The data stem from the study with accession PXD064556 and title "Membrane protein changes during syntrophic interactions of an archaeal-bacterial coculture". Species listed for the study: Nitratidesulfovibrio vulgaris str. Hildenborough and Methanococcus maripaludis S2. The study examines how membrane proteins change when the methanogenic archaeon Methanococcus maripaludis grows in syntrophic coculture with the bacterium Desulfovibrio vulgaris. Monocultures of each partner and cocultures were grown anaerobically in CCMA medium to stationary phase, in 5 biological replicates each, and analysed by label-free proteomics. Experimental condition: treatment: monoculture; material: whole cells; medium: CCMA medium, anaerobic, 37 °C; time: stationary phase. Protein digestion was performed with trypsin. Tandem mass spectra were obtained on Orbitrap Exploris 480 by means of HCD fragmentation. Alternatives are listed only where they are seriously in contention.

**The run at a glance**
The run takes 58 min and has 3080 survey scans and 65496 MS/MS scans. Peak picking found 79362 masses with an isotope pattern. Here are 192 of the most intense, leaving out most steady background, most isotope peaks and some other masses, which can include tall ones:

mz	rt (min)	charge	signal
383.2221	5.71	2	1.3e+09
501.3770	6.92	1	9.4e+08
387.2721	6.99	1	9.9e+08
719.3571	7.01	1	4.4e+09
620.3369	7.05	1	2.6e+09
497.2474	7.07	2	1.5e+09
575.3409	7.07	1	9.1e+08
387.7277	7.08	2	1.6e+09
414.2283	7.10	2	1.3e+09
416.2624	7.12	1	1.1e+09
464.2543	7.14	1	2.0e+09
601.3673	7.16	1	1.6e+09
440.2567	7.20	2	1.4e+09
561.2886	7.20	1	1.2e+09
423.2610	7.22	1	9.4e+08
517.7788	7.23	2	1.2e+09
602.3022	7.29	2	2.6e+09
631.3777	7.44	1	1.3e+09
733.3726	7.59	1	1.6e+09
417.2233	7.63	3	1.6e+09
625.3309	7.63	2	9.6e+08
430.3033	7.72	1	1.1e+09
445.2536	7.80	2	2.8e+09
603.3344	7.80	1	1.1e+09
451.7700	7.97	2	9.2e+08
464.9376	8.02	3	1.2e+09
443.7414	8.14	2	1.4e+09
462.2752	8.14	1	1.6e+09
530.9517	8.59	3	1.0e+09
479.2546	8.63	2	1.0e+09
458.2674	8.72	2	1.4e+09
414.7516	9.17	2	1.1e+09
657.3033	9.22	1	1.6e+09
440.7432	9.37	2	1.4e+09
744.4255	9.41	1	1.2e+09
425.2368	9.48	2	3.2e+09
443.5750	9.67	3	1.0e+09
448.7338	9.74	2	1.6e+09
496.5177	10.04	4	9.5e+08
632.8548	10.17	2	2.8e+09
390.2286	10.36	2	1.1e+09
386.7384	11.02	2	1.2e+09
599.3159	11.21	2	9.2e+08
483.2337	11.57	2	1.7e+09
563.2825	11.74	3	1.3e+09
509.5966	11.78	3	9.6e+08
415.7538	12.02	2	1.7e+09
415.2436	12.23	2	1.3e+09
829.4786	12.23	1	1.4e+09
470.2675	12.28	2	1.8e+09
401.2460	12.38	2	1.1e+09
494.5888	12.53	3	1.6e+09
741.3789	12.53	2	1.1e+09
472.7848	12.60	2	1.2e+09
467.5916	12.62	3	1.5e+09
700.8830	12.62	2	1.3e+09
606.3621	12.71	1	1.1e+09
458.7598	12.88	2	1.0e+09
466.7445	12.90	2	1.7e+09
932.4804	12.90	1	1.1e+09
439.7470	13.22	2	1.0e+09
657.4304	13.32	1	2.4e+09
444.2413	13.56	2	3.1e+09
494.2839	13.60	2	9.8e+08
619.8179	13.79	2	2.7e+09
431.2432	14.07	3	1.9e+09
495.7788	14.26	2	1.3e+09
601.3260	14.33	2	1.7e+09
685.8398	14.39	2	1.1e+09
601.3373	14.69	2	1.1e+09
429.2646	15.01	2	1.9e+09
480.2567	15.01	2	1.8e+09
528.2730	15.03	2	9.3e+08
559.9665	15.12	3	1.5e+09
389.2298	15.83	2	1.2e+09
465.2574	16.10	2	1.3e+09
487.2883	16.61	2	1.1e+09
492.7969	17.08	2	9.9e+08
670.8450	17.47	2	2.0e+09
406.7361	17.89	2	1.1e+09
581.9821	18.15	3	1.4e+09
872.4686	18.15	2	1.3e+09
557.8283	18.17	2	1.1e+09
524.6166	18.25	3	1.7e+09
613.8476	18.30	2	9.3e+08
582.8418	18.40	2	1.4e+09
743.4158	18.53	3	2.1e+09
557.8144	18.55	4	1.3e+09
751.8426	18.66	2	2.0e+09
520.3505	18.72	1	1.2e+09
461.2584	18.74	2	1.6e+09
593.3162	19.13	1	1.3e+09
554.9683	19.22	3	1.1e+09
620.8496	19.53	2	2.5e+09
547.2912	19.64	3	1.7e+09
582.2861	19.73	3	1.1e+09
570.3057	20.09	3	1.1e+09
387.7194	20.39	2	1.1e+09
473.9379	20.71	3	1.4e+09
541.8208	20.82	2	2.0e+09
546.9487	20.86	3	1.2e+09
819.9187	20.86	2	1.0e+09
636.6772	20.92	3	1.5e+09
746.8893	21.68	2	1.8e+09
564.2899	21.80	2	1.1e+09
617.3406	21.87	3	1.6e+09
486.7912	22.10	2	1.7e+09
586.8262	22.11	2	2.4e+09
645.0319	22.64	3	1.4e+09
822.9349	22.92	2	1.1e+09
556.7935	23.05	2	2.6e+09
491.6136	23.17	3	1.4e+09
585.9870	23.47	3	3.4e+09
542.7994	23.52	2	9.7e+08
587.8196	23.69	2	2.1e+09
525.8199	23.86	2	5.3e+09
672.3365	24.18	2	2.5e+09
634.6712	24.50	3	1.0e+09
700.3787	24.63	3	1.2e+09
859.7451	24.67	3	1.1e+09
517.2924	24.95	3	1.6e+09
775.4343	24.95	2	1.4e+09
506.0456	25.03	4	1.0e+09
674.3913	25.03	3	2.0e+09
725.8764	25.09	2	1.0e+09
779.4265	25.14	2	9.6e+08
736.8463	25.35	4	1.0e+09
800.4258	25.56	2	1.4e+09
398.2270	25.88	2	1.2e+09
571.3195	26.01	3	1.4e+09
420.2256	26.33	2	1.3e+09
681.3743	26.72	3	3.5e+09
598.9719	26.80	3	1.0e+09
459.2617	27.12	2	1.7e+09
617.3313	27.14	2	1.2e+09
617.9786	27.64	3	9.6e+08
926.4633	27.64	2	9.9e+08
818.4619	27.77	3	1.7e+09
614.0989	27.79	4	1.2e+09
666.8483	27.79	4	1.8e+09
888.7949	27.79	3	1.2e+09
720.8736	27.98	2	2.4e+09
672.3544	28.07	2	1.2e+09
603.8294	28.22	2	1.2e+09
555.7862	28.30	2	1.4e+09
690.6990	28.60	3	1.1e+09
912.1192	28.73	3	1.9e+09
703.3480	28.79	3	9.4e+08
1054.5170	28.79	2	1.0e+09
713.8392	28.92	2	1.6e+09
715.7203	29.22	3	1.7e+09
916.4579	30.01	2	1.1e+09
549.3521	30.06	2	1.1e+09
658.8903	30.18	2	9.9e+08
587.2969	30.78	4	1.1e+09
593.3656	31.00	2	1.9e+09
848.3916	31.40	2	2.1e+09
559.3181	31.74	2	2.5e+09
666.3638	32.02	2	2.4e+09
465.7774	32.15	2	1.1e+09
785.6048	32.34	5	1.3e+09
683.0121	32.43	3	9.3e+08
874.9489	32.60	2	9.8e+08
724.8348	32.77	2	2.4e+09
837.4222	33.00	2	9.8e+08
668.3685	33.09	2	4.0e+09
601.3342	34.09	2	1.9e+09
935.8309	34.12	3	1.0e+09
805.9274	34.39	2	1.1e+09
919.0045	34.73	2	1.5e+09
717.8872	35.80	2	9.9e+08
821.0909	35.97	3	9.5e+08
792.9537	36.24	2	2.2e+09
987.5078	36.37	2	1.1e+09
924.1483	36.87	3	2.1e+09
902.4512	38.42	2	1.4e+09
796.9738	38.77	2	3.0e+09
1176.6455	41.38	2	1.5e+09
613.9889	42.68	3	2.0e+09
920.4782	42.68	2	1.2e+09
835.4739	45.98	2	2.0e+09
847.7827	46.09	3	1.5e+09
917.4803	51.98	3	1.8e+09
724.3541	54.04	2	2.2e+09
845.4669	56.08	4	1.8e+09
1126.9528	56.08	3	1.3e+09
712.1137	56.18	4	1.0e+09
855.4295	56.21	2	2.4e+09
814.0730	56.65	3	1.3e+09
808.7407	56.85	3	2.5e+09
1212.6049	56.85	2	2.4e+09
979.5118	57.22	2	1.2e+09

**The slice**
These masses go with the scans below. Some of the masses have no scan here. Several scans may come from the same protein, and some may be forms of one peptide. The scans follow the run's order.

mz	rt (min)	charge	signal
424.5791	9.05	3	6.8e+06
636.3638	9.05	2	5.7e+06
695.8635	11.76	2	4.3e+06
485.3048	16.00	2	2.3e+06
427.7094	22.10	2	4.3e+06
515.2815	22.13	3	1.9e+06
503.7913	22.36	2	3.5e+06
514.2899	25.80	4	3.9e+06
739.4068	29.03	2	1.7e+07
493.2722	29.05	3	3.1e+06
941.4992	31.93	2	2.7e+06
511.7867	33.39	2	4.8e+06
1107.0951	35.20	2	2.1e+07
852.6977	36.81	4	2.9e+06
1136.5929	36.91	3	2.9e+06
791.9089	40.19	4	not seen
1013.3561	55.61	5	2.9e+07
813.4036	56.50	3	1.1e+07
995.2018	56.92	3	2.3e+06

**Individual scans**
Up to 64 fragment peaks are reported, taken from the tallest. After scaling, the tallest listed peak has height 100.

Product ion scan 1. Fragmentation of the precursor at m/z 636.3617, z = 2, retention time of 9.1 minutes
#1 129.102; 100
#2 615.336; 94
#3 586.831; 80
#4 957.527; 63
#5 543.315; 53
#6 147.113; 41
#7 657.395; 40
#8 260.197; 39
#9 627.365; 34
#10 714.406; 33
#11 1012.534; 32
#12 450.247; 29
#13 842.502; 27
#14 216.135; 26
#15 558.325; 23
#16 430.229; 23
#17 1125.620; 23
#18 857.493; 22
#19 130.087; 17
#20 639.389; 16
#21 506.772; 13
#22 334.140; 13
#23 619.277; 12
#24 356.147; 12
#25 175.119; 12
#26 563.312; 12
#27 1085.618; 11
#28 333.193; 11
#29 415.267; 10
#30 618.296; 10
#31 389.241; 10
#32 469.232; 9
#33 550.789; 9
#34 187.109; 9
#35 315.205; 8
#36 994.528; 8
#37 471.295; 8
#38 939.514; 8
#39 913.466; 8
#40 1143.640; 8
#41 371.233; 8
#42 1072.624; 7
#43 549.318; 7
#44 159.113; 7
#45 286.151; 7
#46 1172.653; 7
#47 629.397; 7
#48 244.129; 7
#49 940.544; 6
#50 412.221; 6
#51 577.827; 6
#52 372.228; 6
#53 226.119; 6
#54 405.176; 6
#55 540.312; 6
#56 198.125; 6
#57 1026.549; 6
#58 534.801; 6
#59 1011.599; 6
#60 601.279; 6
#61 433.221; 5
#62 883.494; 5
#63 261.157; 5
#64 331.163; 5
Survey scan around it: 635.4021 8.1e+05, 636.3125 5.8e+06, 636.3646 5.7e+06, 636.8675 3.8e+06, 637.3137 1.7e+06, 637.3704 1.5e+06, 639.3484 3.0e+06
Explained peaks:
147.113: y1 +K
260.197: y2 +I
389.241: y3 +E
615.336: y5 +PE
714.406: y6 +V
842.502: y7 +K
957.527: y8 +D
1085.618: y9 +K
543.315: y9(2+)
1172.653: y10 +S
586.831: y10(2+)
187.109: b2 +VS
315.205: b3 +K
430.229: b4 +D
558.325: b5 +K
657.395: b6 +V
883.494: b8 +PE
1012.534: b9 +E
506.772: b9(2+)
1125.620: b10 +I
563.312: b10(2+)
129.102: y1-H2O
130.087: y1-NH3
371.233: y3-H2O
939.514: y8-H2O
534.801: y9-NH3(2+)
577.827: y10-H2O(2+)
412.221: b4-H2O
540.312: b5-H2O
639.389: b6-H2O
994.528: b9-H2O
159.113: a2
627.365: precursor-H2O(2+)
198.125: int. SK-H2O
216.135: int. SK
244.129: int. KD
331.163: int. SKD
356.147: int. PEE
372.228: int. KDK
469.232: int. PEEI
471.295: int. KDKV
Best match: VSKDKVPEEIK [strong, 90%]
Further peaks fit a co-eluting peptide: KASKPMIIAANK, charge 2, m/z 636.38; its peaks: y2 261.157, b4 415.267, y6 629.397, y8 857.493, b10 1011.599, y10 1072.624

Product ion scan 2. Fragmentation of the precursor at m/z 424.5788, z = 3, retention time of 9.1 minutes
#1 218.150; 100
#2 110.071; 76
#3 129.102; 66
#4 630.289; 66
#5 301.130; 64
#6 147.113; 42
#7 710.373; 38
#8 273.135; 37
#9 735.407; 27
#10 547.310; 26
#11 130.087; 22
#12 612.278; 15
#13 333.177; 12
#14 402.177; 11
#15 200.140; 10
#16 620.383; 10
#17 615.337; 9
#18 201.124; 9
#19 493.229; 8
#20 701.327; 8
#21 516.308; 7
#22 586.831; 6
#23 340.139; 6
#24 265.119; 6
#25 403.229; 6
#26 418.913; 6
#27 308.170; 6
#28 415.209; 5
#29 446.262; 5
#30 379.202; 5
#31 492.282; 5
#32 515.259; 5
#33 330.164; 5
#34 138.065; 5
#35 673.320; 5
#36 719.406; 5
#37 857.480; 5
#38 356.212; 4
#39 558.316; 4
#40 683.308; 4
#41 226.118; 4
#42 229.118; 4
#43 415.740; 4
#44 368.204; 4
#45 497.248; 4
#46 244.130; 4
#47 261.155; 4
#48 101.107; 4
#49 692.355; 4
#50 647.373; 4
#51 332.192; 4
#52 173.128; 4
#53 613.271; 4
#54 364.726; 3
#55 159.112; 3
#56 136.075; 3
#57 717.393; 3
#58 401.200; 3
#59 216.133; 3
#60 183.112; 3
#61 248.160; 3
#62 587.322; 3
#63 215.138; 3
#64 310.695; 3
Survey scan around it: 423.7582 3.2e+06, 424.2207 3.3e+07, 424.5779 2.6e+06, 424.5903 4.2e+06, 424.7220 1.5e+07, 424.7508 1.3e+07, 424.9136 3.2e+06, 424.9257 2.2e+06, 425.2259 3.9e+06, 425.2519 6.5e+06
Same neutral mass as scan 1, at another charge and at about the same time. Shared peaks include that scan's b5, y1, y5 and y10(2+).
Explained peaks:
147.113: y1 +K
615.337: y5
308.170: y5(2+)
586.831: y10(2+)
558.316: b5
129.102: y1-H2O
130.087: y1-NH3
159.112: a2
101.107: K immonium
Best match: VSKDKVPEEIK [strong, 90%]
Further peaks fit a co-eluting peptide: HYTIDAK, charge 2, m/z 424.22; its peaks: y2 218.150, b2 301.130, y3 333.177, b3 402.177, y4 446.262, b4 515.259, y5 547.310, b5 630.289, b6 701.327, y6 710.373

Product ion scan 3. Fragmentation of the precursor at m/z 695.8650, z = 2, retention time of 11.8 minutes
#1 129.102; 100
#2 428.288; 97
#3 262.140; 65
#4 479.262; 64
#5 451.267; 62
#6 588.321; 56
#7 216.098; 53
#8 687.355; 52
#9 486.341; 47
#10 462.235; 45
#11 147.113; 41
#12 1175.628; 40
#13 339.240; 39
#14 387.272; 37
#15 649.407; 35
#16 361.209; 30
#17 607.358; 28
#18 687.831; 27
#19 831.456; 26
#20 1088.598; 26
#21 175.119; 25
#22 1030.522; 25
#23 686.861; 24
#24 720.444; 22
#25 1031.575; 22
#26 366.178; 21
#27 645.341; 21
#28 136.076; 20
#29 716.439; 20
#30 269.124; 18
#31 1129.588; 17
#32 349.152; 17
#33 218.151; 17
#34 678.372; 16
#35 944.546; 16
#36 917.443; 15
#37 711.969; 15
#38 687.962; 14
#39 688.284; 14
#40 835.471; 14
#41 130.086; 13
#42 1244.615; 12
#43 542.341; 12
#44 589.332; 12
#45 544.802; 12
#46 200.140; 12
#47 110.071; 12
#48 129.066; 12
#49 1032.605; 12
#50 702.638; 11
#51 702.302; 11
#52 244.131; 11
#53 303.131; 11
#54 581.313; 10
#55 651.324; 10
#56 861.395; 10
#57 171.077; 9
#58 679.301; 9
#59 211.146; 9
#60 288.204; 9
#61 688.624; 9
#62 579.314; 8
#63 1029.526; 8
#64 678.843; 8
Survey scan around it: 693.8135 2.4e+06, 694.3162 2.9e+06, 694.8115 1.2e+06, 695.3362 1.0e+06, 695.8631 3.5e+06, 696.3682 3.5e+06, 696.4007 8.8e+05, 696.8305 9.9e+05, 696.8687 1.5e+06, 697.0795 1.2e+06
Explained peaks:
147.113: y1 +K
262.140: y2 +D
361.209: y3 +V
716.439: y6 +KNI
831.456: y7 +D
944.546: y8 +I
1031.575: y9 +S
1088.598: y10 +G
544.802: y10(2+)
1175.628: y11 +S
588.321: y11(2+)
645.341: y12(2+) +N
216.098: b2 +TN
303.131: b3 +S
917.443: b9
1030.522: b10 +I
1129.588: b11 +V
1244.615: b12 +D
129.102: y1-H2O
130.086: y1-NH3
244.131: y2-H2O
579.314: y11-H2O(2+)
686.861: precursor-H2O(2+)
687.355: precursor-NH3(2+)
Best match: TNSGSIDKNIVDK [very strong, 99%]

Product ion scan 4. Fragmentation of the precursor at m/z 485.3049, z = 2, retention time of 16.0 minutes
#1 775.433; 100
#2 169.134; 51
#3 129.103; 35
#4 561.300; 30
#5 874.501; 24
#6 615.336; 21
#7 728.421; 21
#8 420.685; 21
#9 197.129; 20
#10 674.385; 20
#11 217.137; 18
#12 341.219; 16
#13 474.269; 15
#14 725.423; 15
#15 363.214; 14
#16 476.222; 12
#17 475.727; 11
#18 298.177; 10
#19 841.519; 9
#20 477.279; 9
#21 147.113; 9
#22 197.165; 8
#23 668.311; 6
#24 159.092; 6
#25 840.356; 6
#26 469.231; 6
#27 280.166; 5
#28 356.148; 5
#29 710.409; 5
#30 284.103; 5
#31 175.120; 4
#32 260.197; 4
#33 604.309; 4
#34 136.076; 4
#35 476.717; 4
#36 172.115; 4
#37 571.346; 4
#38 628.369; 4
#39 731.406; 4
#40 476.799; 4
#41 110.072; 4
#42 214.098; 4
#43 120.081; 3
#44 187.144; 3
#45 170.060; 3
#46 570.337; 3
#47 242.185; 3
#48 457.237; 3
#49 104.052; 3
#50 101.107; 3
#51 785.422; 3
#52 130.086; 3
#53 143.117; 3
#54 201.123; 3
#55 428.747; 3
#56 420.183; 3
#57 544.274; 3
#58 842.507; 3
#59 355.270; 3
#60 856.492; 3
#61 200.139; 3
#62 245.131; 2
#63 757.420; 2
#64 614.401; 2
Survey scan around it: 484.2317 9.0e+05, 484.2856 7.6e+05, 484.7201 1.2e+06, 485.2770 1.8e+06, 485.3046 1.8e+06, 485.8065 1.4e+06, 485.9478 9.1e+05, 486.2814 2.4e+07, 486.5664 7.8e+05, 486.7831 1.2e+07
Explained peaks:
147.113: y1 +K
260.197: y2 +L
615.336: y5 +PEE
728.421: y6 +L
242.185: b2 +KI
355.270: b3 +L
710.409: b6 +PEE
129.103: y1-H2O
130.086: y1-NH3
101.107: a1
Best match: KILPEELK [strong, 90%]

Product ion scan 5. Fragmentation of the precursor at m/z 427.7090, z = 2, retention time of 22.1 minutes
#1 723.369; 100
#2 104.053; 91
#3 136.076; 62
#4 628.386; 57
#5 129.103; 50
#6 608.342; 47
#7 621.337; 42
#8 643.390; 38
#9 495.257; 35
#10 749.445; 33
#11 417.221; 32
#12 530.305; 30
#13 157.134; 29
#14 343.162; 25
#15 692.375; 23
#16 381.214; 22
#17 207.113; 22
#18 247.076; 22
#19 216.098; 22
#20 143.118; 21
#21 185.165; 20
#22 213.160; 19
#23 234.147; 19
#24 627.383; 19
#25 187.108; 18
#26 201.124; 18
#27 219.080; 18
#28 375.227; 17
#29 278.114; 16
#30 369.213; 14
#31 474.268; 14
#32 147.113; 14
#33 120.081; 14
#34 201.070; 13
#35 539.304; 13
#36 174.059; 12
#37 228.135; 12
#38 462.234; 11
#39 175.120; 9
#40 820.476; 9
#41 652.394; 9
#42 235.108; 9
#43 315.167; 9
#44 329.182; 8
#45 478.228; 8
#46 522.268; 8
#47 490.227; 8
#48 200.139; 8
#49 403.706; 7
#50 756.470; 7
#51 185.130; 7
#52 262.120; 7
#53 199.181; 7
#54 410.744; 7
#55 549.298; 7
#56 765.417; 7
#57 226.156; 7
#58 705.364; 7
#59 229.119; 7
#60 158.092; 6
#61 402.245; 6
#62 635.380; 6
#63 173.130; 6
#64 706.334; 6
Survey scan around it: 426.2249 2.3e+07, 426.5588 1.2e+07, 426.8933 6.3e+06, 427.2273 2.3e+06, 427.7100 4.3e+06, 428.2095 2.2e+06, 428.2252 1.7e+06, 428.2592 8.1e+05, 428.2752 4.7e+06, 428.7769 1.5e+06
Explained peaks:
147.113: y1 +K
234.147: y2 +S
381.214: y3 +F
495.257: y4 +N
608.342: y5 +I
723.369: y6 +D
247.076: b2 +MD
129.103: y1-H2O
478.228: y4-NH3
705.364: y6-H2O
219.080: a2
343.162: int. DIN
462.234: int. INFS
490.227: int. DINF
104.053: M immonium
120.081: F immonium
Best match: MDINFSK [very strong, 99%]
Further peaks fit a co-eluting peptide: VLLIGGGAR, charge 2, m/z 428.28; its peaks: y1 175.120, b2 213.160, y5 417.221, y6 530.305, y7 643.390, y8 756.470

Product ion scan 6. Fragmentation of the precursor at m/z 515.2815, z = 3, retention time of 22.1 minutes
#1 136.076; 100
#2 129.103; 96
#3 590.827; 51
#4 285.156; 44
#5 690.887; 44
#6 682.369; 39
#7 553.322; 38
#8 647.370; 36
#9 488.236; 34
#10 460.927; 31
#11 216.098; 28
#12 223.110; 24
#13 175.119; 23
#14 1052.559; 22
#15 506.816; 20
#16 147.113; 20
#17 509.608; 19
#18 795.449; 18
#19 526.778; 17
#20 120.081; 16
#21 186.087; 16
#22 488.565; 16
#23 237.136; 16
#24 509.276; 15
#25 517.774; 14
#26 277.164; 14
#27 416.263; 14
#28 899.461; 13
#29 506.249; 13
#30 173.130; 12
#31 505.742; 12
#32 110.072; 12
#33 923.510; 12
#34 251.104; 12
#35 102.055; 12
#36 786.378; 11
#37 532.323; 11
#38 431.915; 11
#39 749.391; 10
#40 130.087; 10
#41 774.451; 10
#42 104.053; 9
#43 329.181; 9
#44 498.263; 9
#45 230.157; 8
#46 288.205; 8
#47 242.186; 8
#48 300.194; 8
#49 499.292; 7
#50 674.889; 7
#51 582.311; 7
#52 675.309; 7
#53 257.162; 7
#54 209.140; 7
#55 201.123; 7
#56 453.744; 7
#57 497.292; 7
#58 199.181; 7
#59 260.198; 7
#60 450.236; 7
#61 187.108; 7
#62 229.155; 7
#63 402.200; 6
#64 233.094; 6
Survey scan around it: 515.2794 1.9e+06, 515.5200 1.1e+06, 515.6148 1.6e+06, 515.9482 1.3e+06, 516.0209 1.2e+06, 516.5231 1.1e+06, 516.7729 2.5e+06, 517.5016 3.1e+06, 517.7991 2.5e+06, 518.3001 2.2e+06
Explained peaks:
175.119: y1 +R
288.205: y2 +I
416.263: y3 +Q
553.322: y4 +H
277.164: y4(2+)
682.369: y5 +E
795.449: y6 +I
923.510: y7 +Q
1052.559: y8 +E
526.778: y8(2+)
590.827: y9(2+) +K
647.370: y10(2+) +L
431.915: y10(3+)
690.887: y11(2+) +S
460.927: y11(3+)
251.104: b2 +YS
749.391: b6
453.744: y7-NH3(2+)
517.774: y8-H2O(2+)
582.311: y9-NH3(2+)
233.094: b2-H2O
223.110: a2
509.276: precursor-H2O(3+)
509.608: precursor-NH3(3+)
173.130: int. SL-CO
201.123: int. SL
242.186: int. LK
499.292: int. LKEQ
102.055: E immonium
110.072: H immonium
136.076: Y immonium
Best match: YSLKEQIEHQIR [very strong, 99%]

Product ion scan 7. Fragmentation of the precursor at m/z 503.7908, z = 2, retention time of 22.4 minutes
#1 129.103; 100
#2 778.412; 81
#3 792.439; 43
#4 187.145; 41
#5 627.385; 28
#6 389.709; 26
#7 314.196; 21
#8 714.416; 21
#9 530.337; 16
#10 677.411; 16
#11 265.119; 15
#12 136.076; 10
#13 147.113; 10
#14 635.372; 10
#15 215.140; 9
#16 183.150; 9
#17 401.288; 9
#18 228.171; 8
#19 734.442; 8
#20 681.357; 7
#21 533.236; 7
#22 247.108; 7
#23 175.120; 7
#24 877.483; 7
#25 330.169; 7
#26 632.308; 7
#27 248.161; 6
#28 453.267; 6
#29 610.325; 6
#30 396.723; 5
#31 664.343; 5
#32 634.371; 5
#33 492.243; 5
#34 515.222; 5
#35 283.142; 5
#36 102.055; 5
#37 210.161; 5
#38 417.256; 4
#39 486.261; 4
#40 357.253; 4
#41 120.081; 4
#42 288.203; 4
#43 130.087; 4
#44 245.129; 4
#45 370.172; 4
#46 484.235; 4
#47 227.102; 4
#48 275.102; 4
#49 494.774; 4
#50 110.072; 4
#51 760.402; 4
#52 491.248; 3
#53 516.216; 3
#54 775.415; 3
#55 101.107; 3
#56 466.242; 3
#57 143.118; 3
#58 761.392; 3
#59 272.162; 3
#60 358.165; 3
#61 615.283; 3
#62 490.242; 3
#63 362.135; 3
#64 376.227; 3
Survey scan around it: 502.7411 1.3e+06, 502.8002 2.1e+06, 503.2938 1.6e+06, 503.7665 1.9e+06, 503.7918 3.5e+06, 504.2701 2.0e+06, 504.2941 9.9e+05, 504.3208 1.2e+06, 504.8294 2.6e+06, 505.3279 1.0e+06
Explained peaks:
147.113: y1 +K
417.256: y3 +NR
530.337: y4 +L
677.411: y5 +F
792.439: y6 +D
396.723: y6(2+)
453.267: y7(2+) +L
215.140: b2 +TL
330.169: b3 +D
129.103: y1-H2O
130.087: y1-NH3
775.415: y6-NH3
187.145: a2
101.107: K immonium
120.081: F immonium
Best match: TLDFLNRK [very strong, 99%]

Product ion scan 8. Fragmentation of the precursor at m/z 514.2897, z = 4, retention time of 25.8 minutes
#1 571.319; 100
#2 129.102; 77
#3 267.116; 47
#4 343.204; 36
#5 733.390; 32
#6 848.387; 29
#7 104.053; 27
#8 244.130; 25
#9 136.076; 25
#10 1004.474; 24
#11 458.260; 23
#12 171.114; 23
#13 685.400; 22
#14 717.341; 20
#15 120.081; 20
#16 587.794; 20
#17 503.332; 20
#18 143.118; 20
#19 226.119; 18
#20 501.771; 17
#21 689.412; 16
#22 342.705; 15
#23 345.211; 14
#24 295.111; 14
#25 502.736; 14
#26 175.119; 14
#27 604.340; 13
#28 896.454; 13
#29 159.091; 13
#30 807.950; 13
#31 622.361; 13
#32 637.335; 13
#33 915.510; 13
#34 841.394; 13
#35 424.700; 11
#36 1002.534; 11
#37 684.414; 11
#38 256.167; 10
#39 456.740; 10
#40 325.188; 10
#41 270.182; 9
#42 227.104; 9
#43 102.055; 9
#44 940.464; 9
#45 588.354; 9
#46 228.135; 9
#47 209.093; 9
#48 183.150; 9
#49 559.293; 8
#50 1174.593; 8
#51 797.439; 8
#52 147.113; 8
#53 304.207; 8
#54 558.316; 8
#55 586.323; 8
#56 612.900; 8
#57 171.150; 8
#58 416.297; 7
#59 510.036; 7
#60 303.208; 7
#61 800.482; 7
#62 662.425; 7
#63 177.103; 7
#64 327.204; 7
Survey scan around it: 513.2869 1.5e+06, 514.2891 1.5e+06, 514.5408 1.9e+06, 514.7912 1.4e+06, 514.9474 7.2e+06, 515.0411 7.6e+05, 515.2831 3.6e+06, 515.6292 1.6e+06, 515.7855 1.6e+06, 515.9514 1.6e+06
Explained peaks:
175.119: y1 +R
416.297: y3 +LK
503.332: y4 +S
689.412: y5 +W
345.211: y5(2+)
915.510: y7 +PE
458.260: y7(2+)
1002.534: y8 +S
501.771: y8(2+)
558.316: y9(2+) +I
622.361: y10(2+) +K
807.950: y13(2+) +EEI
571.319: y14(3+) +P
604.340: y15(3+) +V
244.130: b2 +DK
343.204: b3 +V
226.119: b2-H2O
227.104: b2-NH3
325.188: b3-H2O
510.036: precursor-NH3(4+)
102.055: E immonium
159.091: W immonium
Best match: DKVPEEIKISPEWSLKR [very strong, 99%]
Further peaks fit a co-eluting peptide: VAVVGIGVMGYNHAR, charge 3, m/z 514.95; its peaks: b2 171.114, b3 270.182, y6 717.341, y7 848.387, y9 1004.474

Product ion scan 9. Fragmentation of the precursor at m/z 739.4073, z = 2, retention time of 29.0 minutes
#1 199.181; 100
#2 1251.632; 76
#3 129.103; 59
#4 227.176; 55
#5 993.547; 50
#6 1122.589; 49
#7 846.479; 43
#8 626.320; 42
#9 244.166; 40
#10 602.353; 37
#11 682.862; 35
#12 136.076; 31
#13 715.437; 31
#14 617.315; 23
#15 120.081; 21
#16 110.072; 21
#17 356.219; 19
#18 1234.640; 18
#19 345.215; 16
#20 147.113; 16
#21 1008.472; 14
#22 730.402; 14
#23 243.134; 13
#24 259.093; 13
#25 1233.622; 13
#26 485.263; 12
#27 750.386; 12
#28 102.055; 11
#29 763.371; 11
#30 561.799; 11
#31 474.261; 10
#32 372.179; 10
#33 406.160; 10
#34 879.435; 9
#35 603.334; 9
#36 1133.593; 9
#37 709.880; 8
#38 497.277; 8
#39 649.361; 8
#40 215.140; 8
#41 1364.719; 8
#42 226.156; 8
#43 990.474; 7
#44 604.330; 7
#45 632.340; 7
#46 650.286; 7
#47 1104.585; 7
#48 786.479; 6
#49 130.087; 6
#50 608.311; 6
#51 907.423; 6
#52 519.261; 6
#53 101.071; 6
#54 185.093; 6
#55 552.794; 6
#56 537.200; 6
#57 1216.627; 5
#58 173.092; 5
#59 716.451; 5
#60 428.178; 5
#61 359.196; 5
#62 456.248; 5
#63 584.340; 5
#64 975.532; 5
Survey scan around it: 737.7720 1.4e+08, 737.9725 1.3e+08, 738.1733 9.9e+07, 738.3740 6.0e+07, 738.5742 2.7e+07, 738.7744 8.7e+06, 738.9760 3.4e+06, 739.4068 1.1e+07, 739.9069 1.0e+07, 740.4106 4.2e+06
Explained peaks:
147.113: y1 +K
244.166: y2 +P
345.215: y3 +T
474.261: y4 +E
602.353: y5 +K
715.437: y6 +I
846.479: y7 +M
993.547: y8 +F
497.277: y8(2+)
1122.589: y9 +E
561.799: y9(2+)
1251.632: y10 +E
626.320: y10(2+)
1364.719: y11 +L
682.862: y11(2+)
227.176: b2 +LL
356.219: b3 +E
485.263: b4 +E
763.371: b6 +FM
1133.593: b9 +IKE
1234.640: b10 +T
129.103: y1-H2O
130.087: y1-NH3
226.156: y2-H2O
456.248: y4-H2O
584.340: y5-H2O
975.532: y8-H2O
1104.585: y9-H2O
552.794: y9-H2O(2+)
1233.622: y10-H2O
617.315: y10-H2O(2+)
1216.627: b10-H2O
199.181: a2
730.402: precursor-H2O(2+)
215.140: int. LE-CO
243.134: int. LE
259.093: int. EE
359.196: int. KET
372.179: int. LEE
406.160: int. EEF
537.200: int. EEFM
102.055: E immonium
120.081: F immonium
Best match: LLEEFMIKETPK [very strong, 99%]

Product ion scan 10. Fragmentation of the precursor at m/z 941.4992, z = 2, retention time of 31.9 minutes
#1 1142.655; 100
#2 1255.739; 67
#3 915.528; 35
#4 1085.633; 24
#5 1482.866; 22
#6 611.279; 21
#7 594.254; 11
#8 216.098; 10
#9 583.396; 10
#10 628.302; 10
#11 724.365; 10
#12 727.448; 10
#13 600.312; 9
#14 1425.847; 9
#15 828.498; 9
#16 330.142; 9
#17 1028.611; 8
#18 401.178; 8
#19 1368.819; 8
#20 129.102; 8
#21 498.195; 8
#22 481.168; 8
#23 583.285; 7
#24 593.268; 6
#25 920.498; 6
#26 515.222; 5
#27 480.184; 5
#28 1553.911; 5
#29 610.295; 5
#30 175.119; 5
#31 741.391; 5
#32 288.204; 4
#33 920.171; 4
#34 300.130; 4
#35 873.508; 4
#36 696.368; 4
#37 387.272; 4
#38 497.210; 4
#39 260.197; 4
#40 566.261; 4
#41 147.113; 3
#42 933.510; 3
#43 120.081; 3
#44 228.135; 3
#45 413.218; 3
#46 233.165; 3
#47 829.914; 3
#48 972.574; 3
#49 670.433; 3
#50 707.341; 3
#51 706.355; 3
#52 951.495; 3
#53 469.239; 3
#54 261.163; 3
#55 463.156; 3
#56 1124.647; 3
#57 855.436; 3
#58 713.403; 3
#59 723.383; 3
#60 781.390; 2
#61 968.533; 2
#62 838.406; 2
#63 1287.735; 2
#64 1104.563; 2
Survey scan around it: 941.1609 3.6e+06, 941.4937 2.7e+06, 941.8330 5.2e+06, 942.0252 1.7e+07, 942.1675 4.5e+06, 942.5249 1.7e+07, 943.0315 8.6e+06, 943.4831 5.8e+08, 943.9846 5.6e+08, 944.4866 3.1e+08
Explained peaks: no assignments
Best match: unassigned

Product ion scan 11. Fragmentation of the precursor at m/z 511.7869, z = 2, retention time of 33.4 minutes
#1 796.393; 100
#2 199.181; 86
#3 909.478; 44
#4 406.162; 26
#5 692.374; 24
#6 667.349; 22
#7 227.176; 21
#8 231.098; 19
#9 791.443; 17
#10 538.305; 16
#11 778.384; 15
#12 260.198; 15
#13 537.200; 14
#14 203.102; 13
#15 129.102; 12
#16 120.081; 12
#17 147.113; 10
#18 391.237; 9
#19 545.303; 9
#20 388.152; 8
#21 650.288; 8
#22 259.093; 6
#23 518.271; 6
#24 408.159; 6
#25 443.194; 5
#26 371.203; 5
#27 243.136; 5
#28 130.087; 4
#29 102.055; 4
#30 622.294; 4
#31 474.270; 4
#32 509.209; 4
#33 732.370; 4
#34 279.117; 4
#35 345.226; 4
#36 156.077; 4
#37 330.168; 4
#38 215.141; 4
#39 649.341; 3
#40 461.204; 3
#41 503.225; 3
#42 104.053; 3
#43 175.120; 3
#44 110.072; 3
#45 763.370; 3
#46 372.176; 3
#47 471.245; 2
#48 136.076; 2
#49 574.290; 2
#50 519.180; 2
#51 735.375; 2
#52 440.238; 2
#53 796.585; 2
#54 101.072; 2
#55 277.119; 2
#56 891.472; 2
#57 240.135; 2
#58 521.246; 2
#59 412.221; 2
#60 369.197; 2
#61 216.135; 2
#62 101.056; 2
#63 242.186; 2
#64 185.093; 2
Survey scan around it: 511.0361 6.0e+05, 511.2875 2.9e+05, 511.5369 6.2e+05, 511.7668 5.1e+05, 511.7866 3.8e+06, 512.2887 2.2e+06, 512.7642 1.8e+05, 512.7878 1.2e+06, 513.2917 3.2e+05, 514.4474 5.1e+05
Compared with scan 9, the neutral mass is about 455.24 Da lighter. Shared peaks include that scan's b2, b6 and y1. Shifted by that mass: that scan's y6 to 260.198 (y2 here), y7 to 391.237 (y3 here), y8 to 538.305 (y4 here), y9 to 667.349 (y5 here), y10 to 796.393 (y6 here).
Explained peaks:
147.113: y1 +K
260.198: y2 +I
391.237: y3 +M
538.305: y4 +F
667.349: y5 +E
796.393: y6 +E
909.478: y7 +L
227.176: b2 +LL
763.370: b6
129.102: y1-H2O
130.087: y1-NH3
242.186: y2-H2O
649.341: y5-H2O
778.384: y6-H2O
891.472: y7-H2O
199.181: a2
735.375: a6
215.141: int. LE-CO
231.098: int. EE-CO
243.136: int. LE
259.093: int. EE
277.119: int. EF
279.117: int. FM
372.176: int. LEE
388.152: int. EEF-H2O
406.162: int. EEF
408.159: int. EFM
521.246: int. EFMI
537.200: int. EEFM
102.055: E immonium
104.053: M immonium
120.081: F immonium
Best match: LLEEFMIK [very strong, 99%]

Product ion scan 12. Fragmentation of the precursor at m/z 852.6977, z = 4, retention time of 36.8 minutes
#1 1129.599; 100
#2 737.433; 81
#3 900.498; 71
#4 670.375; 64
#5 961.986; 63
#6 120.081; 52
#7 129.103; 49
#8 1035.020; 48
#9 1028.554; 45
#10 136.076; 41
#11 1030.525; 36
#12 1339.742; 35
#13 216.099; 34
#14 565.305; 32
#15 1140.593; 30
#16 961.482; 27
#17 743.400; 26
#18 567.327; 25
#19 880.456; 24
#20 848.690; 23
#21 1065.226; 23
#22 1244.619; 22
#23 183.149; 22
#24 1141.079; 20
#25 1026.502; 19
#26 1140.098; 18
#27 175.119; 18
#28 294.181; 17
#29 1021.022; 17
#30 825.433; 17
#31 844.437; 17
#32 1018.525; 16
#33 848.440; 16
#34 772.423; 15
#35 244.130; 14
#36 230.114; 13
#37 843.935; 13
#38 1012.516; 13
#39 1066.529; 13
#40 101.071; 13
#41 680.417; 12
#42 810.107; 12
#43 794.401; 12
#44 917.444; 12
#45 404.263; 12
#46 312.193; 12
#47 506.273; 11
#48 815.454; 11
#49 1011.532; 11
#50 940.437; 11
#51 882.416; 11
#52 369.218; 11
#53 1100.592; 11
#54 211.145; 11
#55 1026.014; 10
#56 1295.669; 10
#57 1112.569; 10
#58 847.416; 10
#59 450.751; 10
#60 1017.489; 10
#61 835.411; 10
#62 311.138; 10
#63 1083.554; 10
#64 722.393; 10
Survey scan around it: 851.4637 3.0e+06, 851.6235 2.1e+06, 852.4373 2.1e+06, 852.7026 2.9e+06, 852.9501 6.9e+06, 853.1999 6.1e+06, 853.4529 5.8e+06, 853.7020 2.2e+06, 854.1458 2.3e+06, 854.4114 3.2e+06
Compared with scan 3, the neutral mass is about 2017.05 Da heavier. Recurring here: scan 3's b2, b9, b10, b11 and b12.
Explained peaks:
175.119: y1 +R
404.263: y3 +TK
567.327: y4 +Y
680.417: y5 +L
737.433: y6 +G
369.218: y6(2+)
900.498: y7 +Y
450.751: y7(2+)
1028.554: y8 +Q
1339.742: y11 +PIT
670.375: y11(2+)
772.423: y13(2+) +GF
880.456: y15(2+) +SE
961.986: y16(2+) +Y
1018.525: y17(2+) +I
216.099: b2 +TN
917.444: b9
1030.525: b10 +I
1129.599: b11 +V
565.305: b11(2+)
1244.619: b12 +D
743.400: b14(2+) +KI
961.482: b18(2+)
1035.020: b19(2+) +F
1083.554: b20(2+) +P
1140.098: b21(2+) +I
1011.532: y8-NH3
506.273: y8-NH3(2+)
1012.516: b10-H2O
1112.569: b11-NH3
1026.014: b19-H2O(2+)
1026.502: b19-NH3(2+)
848.440: precursor-NH3(4+)
183.149: int. PI-CO
211.145: int. PI
230.114: int. TQ
244.130: int. DK
294.181: int. PIT-H2O
312.193: int. PIT
101.071: Q immonium
120.081: F immonium
136.076: Y immonium
848.690: precursor-NH3(4+) 13C
1140.593: b21(2+) 13C
Best match: TNSGSIDKNIVDKIYSEGFPITQYGLYTKR [very strong, 99%]

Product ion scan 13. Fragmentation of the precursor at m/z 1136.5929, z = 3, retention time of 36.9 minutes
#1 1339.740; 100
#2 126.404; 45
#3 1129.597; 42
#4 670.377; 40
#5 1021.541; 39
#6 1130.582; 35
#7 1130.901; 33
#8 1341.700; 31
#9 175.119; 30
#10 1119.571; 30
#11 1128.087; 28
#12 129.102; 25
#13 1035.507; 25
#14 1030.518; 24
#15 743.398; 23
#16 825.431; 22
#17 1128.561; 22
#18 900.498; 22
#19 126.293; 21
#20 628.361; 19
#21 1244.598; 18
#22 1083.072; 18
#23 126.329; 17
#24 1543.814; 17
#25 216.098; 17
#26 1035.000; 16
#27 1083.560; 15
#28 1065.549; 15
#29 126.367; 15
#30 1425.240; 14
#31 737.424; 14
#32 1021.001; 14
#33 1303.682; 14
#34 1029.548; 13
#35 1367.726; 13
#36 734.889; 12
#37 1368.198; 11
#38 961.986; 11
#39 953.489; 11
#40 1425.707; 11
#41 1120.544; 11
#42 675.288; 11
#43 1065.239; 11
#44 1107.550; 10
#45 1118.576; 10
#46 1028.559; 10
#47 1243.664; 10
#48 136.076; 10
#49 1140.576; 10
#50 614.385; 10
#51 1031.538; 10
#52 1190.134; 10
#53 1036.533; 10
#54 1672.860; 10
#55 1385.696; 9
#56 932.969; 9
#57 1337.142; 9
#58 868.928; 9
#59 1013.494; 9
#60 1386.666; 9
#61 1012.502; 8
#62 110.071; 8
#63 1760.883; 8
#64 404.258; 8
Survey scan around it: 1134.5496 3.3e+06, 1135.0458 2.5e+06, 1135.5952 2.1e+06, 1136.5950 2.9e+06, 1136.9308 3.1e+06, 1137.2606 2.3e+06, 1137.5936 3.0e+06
The same neutral mass as scan 12, at another charge and at about the same time. The peaks in common include that scan's y1, y3, y6, y7, y8, y11, y11(2+) and y16(2+).
Explained peaks:
175.119: y1 +R
404.258: y3 +TK
737.424: y6 +GLY
900.498: y7 +Y
1028.559: y8 +Q
1339.740: y11 +PIT
670.377: y11(2+)
1543.814: y13 +GF
1672.860: y14 +E
961.986: y16(2+) +YS
216.098: b2 +TN
675.288: b7
1030.518: b10 +KNI
1129.597: b11 +V
1244.598: b12 +D
743.398: b14(2+) +KI
932.969: b17(2+) +YSE
1035.000: b19(2+) +GF
1083.560: b20(2+) +P
953.489: y16-NH3(2+)
1012.502: b10-H2O
1013.494: b10-NH3
734.889: b14-NH3(2+)
1130.582: precursor-H2O(3+)
1130.901: precursor-NH3(3+)
136.076: Y immonium
1035.507: b19(2+) 13C
Best match: TNSGSIDKNIVDKIYSEGFPITQYGLYTKR [very strong, 99%]

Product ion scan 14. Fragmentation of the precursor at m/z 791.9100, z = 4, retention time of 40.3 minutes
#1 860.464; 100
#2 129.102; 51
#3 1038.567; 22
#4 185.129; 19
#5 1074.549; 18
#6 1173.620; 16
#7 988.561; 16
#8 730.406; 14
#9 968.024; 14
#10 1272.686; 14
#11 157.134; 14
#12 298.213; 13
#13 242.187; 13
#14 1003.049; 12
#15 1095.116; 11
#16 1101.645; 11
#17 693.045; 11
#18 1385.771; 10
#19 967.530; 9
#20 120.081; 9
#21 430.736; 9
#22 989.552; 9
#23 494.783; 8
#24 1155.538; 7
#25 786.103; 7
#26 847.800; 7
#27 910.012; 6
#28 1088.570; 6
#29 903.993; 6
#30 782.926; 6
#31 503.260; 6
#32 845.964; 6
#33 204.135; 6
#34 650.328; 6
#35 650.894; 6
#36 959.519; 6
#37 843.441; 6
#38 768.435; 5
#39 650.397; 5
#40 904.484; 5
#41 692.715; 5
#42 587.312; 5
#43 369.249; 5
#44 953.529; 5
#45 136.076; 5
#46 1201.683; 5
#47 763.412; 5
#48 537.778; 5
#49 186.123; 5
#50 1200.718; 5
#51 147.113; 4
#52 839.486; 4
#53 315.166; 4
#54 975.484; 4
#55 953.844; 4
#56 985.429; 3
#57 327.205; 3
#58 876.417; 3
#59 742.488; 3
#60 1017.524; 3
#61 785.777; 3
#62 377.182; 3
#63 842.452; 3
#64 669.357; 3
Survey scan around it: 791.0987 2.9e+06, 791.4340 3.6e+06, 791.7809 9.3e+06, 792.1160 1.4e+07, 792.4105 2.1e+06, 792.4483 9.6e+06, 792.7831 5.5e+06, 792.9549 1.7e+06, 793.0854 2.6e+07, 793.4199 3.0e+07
Explained peaks: no assignments
Best match: no reliable match
A peptide near this m/z would explain some peaks: ALIAADKFEDVVLKPLFGNQGK, charge 3, m/z 791.78; its peaks: y1 147.113, b2 185.129, y2 204.135, b3 298.213, b4 369.249, y5 503.260, y6 650.328, y7 763.412, y8 860.464, b9 959.519, y9 988.561, b10 1074.549, y10 1101.645, b11 1173.620, y11 1200.718, b12 1272.686, b13 1385.771

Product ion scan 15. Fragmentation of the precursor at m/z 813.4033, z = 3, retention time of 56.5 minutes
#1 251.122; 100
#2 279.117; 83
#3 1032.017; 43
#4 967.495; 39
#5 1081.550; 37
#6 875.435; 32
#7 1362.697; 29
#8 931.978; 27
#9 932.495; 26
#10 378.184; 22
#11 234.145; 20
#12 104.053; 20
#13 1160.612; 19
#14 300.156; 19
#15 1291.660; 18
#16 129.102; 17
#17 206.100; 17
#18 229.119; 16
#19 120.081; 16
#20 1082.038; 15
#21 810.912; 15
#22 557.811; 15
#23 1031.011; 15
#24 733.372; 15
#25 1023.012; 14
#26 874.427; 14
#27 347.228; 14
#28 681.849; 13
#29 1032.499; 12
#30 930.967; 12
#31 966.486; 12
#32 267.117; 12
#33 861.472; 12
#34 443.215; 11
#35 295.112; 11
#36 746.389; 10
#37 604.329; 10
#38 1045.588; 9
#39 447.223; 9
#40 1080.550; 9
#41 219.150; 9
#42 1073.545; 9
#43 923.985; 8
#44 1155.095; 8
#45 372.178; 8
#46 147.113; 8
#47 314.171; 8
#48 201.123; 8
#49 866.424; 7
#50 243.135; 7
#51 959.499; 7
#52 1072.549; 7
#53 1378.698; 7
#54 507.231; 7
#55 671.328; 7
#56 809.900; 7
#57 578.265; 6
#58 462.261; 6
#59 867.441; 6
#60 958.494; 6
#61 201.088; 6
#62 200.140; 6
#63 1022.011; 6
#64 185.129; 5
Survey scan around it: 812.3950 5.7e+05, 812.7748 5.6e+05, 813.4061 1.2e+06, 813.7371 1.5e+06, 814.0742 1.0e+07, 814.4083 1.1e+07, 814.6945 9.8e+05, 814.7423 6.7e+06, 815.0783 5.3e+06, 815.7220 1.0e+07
Explained peaks: no assignments
Best match: unassigned
A peptide near this m/z would explain some peaks: MFVEALEEIAM(+15.99)DIAKEAADLSK, charge 3, m/z 814.07; its peaks: y1 147.113, y2 234.145, b2 279.117, y3 347.228, b3 378.184, b4 507.231, b5 578.265, y6 604.329, y7 733.372, y8 861.472, y10 1045.588, y11 1160.612, y13 1378.698

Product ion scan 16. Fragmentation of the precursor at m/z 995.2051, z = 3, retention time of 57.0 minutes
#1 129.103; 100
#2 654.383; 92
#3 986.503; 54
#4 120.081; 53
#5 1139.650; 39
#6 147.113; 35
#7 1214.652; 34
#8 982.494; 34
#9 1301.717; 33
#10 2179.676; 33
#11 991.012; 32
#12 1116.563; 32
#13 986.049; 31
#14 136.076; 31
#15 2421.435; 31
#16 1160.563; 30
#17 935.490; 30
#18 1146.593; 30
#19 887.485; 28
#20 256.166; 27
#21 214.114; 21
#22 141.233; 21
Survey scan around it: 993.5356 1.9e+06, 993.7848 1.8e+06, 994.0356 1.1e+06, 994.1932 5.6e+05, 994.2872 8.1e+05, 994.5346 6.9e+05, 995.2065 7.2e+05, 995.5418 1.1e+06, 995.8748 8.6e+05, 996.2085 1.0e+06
Explained peaks: no assignments
Best match: unassigned

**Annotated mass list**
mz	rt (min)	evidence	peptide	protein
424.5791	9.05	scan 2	VSKDKVPEEIK	Radical SAM core domain-containing protein (Q6LX57)
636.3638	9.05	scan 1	VSKDKVPEEIK	Radical SAM core domain-containing protein (Q6LX57)
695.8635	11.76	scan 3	TNSGSIDKNIVDK	Radical SAM core domain-containing protein (Q6LX57)
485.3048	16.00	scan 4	KILPEELK	ehaG
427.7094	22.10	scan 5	MDINFSK	ehaG
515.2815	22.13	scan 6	YSLKEQIEHQIR	Radical SAM core domain-containing protein (Q6LX57)
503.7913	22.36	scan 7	TLDFLNRK	Radical SAM core domain-containing protein (Q6LX57)
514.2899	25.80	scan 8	DKVPEEIKISPEWSLKR	Radical SAM core domain-containing protein (Q6LX57)
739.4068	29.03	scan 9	LLEEFMIKETPK	ehaG
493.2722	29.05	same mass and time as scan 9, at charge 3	LLEEFMIKETPK	ehaG
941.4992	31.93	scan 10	unknown	-
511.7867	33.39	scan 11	LLEEFMIK	ehaG
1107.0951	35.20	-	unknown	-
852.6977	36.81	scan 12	TNSGSIDKNIVDKIYSEGFPITQYGLYTKR	Radical SAM core domain-containing protein (Q6LX57)
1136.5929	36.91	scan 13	TNSGSIDKNIVDKIYSEGFPITQYGLYTKR	Radical SAM core domain-containing protein (Q6LX57)
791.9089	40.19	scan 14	unknown	-
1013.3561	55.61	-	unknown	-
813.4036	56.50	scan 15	unknown	-
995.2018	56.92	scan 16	unknown	-

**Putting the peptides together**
- Scans 1, 2, 3, 6, 7, 8, 12 and 13: 6 peptides of Radical SAM core domain-containing protein (MMP1495, Q6LX57). These scans cover residues 10-39, 87-98, 181-188 and 289-308 of its 332 residues.
- Scans 4, 5, 9 and 11: 4 peptides of Energy-converting hydrogenase A subunit G (ehaG, Q6LX98). These scans cover residues 97-115 and 163-170 of its 228 residues.